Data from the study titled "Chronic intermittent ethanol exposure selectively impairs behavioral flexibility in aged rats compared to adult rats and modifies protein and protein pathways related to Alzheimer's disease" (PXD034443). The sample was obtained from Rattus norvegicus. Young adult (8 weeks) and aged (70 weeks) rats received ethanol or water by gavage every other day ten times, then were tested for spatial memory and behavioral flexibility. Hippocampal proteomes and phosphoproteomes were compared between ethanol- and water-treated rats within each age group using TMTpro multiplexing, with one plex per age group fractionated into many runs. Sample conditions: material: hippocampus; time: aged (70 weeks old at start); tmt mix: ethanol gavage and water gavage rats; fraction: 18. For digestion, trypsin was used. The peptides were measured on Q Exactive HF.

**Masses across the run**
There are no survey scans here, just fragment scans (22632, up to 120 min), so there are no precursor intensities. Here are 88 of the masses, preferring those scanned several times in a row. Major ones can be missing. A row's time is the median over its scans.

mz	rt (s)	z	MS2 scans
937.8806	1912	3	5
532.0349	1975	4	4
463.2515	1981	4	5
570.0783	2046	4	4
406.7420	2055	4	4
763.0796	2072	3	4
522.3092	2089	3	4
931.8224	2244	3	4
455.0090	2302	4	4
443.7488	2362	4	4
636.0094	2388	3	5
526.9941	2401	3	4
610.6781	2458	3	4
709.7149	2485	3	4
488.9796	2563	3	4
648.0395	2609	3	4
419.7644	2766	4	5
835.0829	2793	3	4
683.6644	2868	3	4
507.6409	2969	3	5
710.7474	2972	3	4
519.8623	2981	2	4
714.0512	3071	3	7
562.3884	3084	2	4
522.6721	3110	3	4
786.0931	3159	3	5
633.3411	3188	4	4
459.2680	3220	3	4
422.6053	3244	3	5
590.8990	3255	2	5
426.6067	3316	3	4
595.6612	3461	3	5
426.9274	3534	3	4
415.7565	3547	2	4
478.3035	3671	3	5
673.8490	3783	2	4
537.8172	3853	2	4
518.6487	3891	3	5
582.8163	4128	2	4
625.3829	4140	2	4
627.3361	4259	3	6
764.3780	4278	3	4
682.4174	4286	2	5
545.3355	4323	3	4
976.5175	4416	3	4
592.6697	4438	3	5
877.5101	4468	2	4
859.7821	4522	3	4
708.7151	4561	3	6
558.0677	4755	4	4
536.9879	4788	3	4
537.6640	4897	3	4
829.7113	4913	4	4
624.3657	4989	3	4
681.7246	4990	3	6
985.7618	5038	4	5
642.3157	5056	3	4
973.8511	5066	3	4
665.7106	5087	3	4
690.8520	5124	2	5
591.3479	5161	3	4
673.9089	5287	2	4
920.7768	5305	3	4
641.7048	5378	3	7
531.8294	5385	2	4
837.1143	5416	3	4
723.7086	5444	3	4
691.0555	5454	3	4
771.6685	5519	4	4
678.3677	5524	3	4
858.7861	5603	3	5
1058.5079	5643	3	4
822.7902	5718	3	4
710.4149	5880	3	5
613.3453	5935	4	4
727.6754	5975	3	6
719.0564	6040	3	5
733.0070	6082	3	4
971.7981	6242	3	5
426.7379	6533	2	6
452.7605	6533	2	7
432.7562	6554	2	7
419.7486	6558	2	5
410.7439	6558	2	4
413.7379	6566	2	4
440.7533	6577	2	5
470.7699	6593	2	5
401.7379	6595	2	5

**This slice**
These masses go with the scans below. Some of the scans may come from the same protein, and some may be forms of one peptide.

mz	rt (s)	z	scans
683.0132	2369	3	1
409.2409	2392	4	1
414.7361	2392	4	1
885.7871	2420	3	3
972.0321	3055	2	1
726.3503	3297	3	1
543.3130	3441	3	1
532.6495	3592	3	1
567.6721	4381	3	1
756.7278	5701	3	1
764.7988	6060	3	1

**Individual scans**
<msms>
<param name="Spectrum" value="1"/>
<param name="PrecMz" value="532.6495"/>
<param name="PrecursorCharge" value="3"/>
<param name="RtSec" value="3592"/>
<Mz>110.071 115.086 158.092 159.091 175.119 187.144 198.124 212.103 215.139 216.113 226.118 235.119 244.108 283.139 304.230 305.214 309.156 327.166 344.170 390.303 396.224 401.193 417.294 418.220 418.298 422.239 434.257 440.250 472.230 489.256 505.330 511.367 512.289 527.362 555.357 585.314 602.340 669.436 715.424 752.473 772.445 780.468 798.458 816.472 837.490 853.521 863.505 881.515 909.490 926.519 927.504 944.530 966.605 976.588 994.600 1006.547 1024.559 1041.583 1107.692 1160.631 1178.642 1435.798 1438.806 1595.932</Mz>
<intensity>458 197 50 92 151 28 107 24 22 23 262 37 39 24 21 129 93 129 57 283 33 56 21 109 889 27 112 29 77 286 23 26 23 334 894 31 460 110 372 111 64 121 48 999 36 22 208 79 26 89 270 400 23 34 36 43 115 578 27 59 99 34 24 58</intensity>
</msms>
Possible identities:
1. [TMTpro]-IHPQTIIAGWR - 99%
From: T-complex protein 1 subunit beta (Cct2, Q5XIM9)
Fragment annotation:
y1 175.119
y3 418.220
y4 489.256
y5 602.340
y6 715.424
y7 816.472
y8 944.530
y9 1041.583
y10 1178.642
b1 418.298
b2 555.357
b4 780.468
b5 881.515
b6 994.600
b7 1107.692
y1-NH3 158.092
y2-NH3 344.170
y3-NH3 401.193
y4-NH3 472.230
y5-NH3 585.314
y7-H2O 798.458
y8-H2O 926.519
y8-NH3 927.504
y9-NH3 1024.559
y9-H2O(2+) 512.289
y10-H2O 1160.631
b5-H2O 863.505
b6-H2O 976.588
a1 390.303
a2 527.362
a4 752.473
a5 853.521
a6 966.605
parent 1595.932
int TI-CO 187.144
int PQ-CO 198.124
int TI 215.139
int GW-CO 216.113
int PQ 226.118
int HP 235.119
int GW 244.108
int PQT-H2O 309.156
int PQT 327.166
int PQTI 440.250
H immonium 110.071
W immonium 159.091
whole tag 305.214

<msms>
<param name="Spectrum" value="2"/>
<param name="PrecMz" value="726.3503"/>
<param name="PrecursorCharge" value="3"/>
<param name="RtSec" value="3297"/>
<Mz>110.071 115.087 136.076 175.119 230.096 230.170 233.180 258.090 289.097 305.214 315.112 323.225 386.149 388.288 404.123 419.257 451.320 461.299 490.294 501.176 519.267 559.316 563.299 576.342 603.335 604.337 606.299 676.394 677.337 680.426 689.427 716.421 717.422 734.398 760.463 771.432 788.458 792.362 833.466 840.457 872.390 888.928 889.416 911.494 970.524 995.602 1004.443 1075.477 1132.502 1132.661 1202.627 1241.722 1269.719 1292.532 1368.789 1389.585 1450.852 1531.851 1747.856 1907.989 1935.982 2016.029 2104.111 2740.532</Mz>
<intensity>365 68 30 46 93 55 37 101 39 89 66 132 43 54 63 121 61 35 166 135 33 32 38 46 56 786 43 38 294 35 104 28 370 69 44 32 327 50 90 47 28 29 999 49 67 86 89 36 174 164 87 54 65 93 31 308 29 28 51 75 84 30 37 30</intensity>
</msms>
Possible identities:
1. [TMTpro]-NANLAPC[Carbamidomethyl]GADPDASWGTR - 99%
From: Actin-binding LIM protein 2 (Ablim2, Q6KC51)
Fragment annotation:
y1 175.119
y4 519.267
y5 606.299
y6 677.337
y7 792.362
y8 889.416
y9 1004.443
y10 1075.477
y11 1132.502
y12 1292.532
y13 1389.585
b1 419.257
b2 490.294
b3 604.337
b4 717.422
b5 788.458
y8-NH3 872.390
b5-NH3 771.432
a3 576.342
a4 689.427
a5 760.463
int PC[Carbamidomethyl]-CO 230.096
int PC[Carbamidomethyl] 258.090
int C[Carbamidomethyl]GA 289.097
int PC[Carbamidomethyl]G 315.112
int APC[Carbamidomethyl]G 386.149
int C[Carbamidomethyl]GAD 404.123
int PC[Carbamidomethyl]GAD 501.176
whole tag 305.214

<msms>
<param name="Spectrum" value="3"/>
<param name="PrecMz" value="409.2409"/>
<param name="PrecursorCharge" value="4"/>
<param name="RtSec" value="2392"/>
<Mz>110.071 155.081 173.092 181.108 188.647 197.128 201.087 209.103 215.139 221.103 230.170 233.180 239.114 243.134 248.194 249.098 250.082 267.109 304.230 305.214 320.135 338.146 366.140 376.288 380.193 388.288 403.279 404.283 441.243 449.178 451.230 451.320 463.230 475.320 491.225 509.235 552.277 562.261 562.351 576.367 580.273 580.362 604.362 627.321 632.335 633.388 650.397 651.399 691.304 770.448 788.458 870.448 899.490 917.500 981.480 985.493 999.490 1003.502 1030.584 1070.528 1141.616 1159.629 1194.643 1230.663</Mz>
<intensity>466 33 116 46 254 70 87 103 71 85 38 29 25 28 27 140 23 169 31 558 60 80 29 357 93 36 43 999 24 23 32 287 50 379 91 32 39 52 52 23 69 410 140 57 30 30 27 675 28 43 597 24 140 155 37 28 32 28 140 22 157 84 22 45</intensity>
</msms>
Possible identities:
1. [TMTpro]-VAEIEHAEK[TMTpro] - 99%
From: T-complex protein 1 subunit beta (Cct2, Q5XIM9)
Fragment annotation:
y1 451.320
y2 580.362
y3 651.399
y4 788.458
y5 917.500
y6 1030.584
y7 1159.629
y8 1230.663
b1 404.283
b2 475.320
b3 604.362
y2-H2O 562.351
y3-H2O 633.388
y4-H2O 770.448
y5-H2O 899.490
y7-H2O 1141.616
a1 376.288
a3 576.367
int AE-CO 173.092
int HA-CO 181.108
int AE 201.087
int HA 209.103
int EI-CO 215.139
int EH-CO 239.114
int EI 243.134
int EH-H2O 249.098
int EH 267.109
int EHA-H2O 320.135
int EHA 338.146
int IEH 380.193
int IEHA 451.230
int EIEH 509.235
H immonium 110.071
whole tag 305.214

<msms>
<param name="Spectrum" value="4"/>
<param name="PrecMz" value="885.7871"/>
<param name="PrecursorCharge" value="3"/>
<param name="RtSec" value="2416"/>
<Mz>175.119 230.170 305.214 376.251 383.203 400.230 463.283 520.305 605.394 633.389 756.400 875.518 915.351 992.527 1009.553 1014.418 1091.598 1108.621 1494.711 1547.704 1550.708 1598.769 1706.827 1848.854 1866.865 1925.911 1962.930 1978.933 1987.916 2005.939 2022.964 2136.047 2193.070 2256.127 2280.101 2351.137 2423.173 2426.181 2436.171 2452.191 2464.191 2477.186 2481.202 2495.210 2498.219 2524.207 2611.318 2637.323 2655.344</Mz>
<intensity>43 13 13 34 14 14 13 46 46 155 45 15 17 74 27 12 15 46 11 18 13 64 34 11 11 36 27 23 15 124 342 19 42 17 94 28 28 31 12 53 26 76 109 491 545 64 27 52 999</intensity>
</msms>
Possible identities:
1. [TMTpro]-ASGLPPTESNC[Carbamidomethyl]EVPRPSTAPQR - 99%
From: Serine/threonine-protein kinase MARK2 (Mark2, A0A8I5Y7M0)
Fragment annotation:
y1 175.119
y3 400.230
y7 756.400
y9 1009.553
y10 1108.621
y14 1598.769
y17 1925.911
y18 2022.964
y19 2136.047
y20 2193.070
y21 2280.101
b1 376.251
b2 463.283
b3 520.305
b4 633.389
b19 2256.127
y3-NH3 383.203
y9-NH3 992.527
y10-NH3 1091.598
y13-NH3 1494.711
y18-NH3 2005.939
b21-NH3 2464.191
a4 605.394
parent 2655.344
whole tag 305.214

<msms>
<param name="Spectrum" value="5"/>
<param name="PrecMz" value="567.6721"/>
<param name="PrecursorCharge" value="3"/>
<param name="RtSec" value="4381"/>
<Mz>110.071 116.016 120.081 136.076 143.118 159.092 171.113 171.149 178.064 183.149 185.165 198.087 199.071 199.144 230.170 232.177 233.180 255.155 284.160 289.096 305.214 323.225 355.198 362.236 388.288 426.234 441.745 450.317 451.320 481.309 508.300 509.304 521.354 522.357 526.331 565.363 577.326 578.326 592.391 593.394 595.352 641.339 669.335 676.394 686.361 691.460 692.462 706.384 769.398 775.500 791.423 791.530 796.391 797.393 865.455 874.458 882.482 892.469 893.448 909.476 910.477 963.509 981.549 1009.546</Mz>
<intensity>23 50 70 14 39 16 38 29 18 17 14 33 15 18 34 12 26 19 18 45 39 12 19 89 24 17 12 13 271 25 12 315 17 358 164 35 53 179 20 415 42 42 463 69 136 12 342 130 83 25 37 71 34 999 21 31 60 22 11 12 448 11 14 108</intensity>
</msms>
Possible identities:
1. [TMTpro]-GFC[Carbamidomethyl]QLVVAAK[TMTpro] - 99%
From: RCG27287, isoform CRA_a (Slc12a6, A6HP46)
Fragment annotation:
y1 451.320
y2 522.357
y3 593.394
y4 692.462
y5 791.530
b1 362.236
b2 509.304
b3 669.335
b4 797.393
b5 910.477
b6 1009.546
b5-H2O 892.469
b5-NH3 893.448
a2 481.309
a3 641.339
a4 769.398
a5 882.482
a6 981.549
int VA-CO 143.118
int VA 171.113
int VV-CO 171.149
int VV 199.144
int C[Carbamidomethyl]Q 289.096
F immonium 120.081
whole tag 305.214

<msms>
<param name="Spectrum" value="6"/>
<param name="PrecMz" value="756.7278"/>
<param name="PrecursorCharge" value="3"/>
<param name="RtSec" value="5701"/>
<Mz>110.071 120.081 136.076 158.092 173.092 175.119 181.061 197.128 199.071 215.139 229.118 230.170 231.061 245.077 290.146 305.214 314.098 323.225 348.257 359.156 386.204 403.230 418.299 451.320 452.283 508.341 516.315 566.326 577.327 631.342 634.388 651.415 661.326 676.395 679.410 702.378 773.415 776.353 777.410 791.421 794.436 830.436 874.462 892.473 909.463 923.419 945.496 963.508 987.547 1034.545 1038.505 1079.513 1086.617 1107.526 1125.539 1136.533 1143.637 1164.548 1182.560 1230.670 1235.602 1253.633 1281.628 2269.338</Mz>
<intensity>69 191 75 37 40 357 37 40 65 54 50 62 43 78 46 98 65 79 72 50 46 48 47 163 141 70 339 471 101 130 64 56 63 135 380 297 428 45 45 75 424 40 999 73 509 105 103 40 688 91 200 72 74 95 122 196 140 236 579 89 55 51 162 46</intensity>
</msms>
Possible identities:
1. [TMTpro]-FNIDDESGVITAADILDR - 99%
From: Protocadherin Fat 3 (Fat3, Q8R508)
Fragment annotation:
y1 175.119
y2 290.146
y3 403.230
y4 516.315
y5 631.342
y6 702.378
y7 773.415
y8 874.462
y9 987.547
y10 1086.617
y11 1143.637
y12 1230.670
b1 452.283
b2 566.326
b3 679.410
b4 794.436
b5 909.463
b6 1038.505
b7 1125.539
b8 1182.560
b9 1281.628
y1-NH3 158.092
y3-NH3 386.204
b4-NH3 777.410
b7-H2O 1107.526
b8-H2O 1164.548
a3 651.415
a9 1253.633
int TA 173.092
int IT-H2O 197.128
int IT 215.139
int ID 229.118
int DD 231.061
int DE 245.077
int TAAD 359.156
F immonium 120.081
whole tag 305.214

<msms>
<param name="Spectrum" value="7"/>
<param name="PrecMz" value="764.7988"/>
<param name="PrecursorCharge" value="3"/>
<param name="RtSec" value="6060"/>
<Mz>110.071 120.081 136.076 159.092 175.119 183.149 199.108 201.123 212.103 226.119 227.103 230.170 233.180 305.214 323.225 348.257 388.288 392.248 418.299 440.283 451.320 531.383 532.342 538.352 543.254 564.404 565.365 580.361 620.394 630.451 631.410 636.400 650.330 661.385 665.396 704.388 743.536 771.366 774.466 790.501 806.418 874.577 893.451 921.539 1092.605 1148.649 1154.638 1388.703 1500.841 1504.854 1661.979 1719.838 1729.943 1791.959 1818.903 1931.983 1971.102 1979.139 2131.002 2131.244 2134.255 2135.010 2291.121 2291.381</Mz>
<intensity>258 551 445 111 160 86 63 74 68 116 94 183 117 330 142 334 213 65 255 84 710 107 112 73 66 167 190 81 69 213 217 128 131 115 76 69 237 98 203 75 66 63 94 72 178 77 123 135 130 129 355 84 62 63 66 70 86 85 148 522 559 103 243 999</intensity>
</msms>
Possible identities:
1. [TMTpro]-NLVPLLLAPENLVEK[TMTpro] with a sodium ion in place of a proton (+21.982 Da); the site is not settled - 25%
2. [TMTpro]-LRSLQK[TMTpro]GTFDSK[TMTpro] - 5%
From: Atlastin GTPase 2 (Atl2, A0ABK0L7Q4), if the peptide is right
Fragment annotation, taking the likeliest candidate:
y1 451.320
y2 580.361
y7 1154.638
y12 1661.979
b2 532.342
b3 631.410
whole tag 305.214

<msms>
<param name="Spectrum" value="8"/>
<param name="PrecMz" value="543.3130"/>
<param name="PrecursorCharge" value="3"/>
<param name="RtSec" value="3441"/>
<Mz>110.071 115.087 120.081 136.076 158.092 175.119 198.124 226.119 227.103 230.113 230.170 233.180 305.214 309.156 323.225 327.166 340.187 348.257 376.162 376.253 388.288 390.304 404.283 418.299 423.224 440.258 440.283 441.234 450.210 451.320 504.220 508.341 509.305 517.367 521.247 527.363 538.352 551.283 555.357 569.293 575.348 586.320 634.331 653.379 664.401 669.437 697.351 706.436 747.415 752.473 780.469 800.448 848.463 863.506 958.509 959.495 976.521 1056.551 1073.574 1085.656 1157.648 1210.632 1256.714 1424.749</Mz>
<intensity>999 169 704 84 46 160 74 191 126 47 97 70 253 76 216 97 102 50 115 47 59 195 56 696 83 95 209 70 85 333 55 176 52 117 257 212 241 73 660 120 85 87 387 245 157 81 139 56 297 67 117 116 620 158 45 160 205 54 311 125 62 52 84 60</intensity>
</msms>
Against scan 1, the neutral mass is about 31.99 Da heavier. Shared peaks include that scan's b1, b2, b4 and y1. Moved by the same mass: scan 1's y3 to 450.210, y4 to 521.247, y5 to 634.331, y6 to 747.415, y7 to 848.463.
Possible identities:
1. [TMTpro]-IHPQTIIAGW[Dioxidation]R - 90%
From: T-complex protein 1 subunit beta (Cct2, Q5XIM9)
Fragment annotation:
y1 175.119
y3 450.210
y4 521.247
y5 634.331
y6 747.415
y7 848.463
y8 976.521
y9 1073.574
y10 1210.632
b1 418.299
b2 555.357
b4 780.469
y1-NH3 158.092
y2-NH3 376.162
y4-NH3 504.220
y5-NH3(2+) 309.156
y8-H2O 958.509
y8-NH3 959.495
y9-NH3 1056.551
b5-H2O 863.506
a1 390.304
a2 527.363
a4 752.473
int PQ-CO 198.124
int PQ 226.119
int QT 230.113
int PQT 327.166
H immonium 110.071
whole tag 305.214

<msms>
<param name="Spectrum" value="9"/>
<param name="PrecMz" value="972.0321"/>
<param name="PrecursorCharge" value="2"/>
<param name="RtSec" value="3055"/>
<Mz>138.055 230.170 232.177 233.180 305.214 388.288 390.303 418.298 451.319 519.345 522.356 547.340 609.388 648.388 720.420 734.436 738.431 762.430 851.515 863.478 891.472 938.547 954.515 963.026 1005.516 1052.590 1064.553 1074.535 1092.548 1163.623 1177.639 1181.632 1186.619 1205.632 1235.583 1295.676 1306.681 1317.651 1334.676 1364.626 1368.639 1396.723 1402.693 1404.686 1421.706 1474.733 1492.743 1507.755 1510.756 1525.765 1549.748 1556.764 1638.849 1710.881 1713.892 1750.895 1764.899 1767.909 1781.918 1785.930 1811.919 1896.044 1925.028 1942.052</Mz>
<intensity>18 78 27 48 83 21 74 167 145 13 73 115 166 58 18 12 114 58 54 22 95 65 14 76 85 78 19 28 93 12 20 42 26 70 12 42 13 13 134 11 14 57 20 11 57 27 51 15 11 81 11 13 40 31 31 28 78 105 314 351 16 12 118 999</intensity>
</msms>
Possible identities:
1. [TMTpro]-IETNENSLESAK[TMTpro] - 99%
From: Cytoskeleton-associated protein 4 (Ckap4, D3ZH41)
Fragment annotation:
y1 451.319
y2 522.356
y3 609.388
y4 738.431
y5 851.515
y6 938.547
y7 1052.590
y8 1181.632
y9 1295.676
y10 1396.723
y11 1525.765
b1 418.298
b2 547.340
b3 648.388
b4 762.430
b5 891.472
b6 1005.516
b7 1092.548
b8 1205.632
b9 1334.676
b10 1421.706
b11 1492.743
y4-H2O 720.420
y8-H2O 1163.623
y11-H2O 1507.755
b7-H2O 1074.535
b9-NH3 1317.651
b10-NH3 1404.686
b11-H2O 1474.733
a1 390.303
a2 519.345
a4 734.436
a5 863.478
a7 1064.553
a8 1177.639
a9 1306.681
parent-H2O(2+) 963.026
whole tag 305.214

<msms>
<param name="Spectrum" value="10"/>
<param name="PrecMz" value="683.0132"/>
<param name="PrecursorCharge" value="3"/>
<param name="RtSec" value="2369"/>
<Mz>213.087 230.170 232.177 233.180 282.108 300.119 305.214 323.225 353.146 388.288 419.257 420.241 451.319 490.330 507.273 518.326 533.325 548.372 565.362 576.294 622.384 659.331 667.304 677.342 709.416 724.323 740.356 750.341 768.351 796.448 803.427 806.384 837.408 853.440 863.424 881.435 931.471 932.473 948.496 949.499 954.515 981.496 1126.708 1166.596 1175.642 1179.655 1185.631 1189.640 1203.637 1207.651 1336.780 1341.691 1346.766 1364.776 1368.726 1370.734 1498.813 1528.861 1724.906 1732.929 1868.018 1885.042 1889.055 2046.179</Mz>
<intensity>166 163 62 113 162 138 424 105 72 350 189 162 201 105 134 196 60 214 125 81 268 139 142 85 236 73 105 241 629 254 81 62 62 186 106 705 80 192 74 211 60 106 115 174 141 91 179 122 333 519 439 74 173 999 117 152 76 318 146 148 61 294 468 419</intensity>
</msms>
Possible identities:
1. [TMTpro]-SDC[Carbamidomethyl]TLPDSASSGNK[TMTpro] - 99%
From: Ribosome quality control complex subunit TCF25 (Tcf25, A0A8I6ASZ5)
Fragment annotation:
y1 451.319
y2 565.362
y3 622.384
y4 709.416
y5 796.448
y7 954.515
y9 1166.596
b2 507.273
b3 667.304
b4 768.351
b5 881.435
b4-H2O 750.341
b5-H2O 863.424
a4 740.356
a5 853.440
parent-NH3(3+) 677.342
int PDS-H2O 282.108
int PDS 300.119
whole tag 305.214

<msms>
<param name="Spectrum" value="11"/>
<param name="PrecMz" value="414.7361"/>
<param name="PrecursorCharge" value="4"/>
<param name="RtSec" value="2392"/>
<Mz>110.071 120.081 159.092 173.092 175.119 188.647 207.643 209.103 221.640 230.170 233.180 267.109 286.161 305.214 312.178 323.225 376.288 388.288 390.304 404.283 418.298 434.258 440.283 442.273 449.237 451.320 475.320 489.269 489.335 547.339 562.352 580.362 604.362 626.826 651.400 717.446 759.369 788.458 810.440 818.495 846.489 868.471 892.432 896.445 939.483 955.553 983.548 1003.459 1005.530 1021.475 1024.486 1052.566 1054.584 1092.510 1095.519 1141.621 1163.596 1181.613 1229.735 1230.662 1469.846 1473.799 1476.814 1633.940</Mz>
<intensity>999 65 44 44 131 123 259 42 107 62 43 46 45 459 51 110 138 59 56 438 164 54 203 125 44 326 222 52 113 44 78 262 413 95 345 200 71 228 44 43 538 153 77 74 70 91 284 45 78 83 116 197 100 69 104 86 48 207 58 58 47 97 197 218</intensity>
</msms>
Compared with scan 3, this peptide measures about 21.98 Da heavier. Shared peaks include scan 3's b1, b2, b3, y1, y2, y3 and y4. Shifted by that mass: scan 3's y5 to 939.483, y6 to 1052.566, y7 to 1181.613.
Possible identities:
1. [TMTpro]-VAEIEHAEK[TMTpro] with a sodium ion in place of a proton (+21.982 Da); the site is not settled - 90%
From: T-complex protein 1 subunit beta (Cct2, Q5XIM9)
Fragment annotation:
y1 451.320
y2 580.362
y3 651.400
y4 788.458
y5 939.483
y6 1052.566
y7 1181.613
y8(2+) 626.826
b1 404.283
b2 475.320
b3 604.362
b4 717.446
b5 868.471
b6 1005.530
y2-H2O 562.352
y7-H2O 1163.596
a1 376.288
int HA 209.103
H immonium 110.071
whole tag 305.214

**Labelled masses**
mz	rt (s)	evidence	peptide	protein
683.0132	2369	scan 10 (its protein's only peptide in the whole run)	[TMTpro]-SDC[Carbamidomethyl]TLPDSASSGNK[TMTpro]	Tcf25 (rests on one peptide)
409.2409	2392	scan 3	[TMTpro]-VAEIEHAEK[TMTpro]	Cct2
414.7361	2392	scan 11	[TMTpro]-VAEIEHAEK[TMTpro] with a sodium ion in place of a proton (+21.982 Da); the site is not settled	Cct2
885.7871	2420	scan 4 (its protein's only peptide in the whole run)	[TMTpro]-ASGLPPTESNC[Carbamidomethyl]EVPRPSTAPQR	Mark2 (rests on one peptide)
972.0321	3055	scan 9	[TMTpro]-IETNENSLESAK[TMTpro]	Ckap4
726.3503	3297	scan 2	[TMTpro]-NANLAPC[Carbamidomethyl]GADPDASWGTR	Ablim2
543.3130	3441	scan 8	[TMTpro]-IHPQTIIAGW[Dioxidation]R	Cct2
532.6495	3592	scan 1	[TMTpro]-IHPQTIIAGWR	Cct2
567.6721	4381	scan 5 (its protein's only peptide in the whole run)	[TMTpro]-GFC[Carbamidomethyl]QLVVAAK[TMTpro]	Slc12a6 (rests on one peptide)
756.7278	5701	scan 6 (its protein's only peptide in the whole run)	[TMTpro]-FNIDDESGVITAADILDR	Fat3 (rests on one peptide)
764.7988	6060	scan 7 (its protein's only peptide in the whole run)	[TMTpro]-NLVPLLLAPENLVEK[TMTpro] with a sodium ion in place of a proton (+21.982 Da) (unlocalised) (only a guess)	Atl2, if the peptide is right (rests on one peptide)

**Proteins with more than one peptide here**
- Scans 1, 3, 8 and 11: 2 peptides of T-complex protein 1 subunit beta (Cct2, Q5XIM9). These scans cover residues 121-131 and 264-272 of its 535 residues.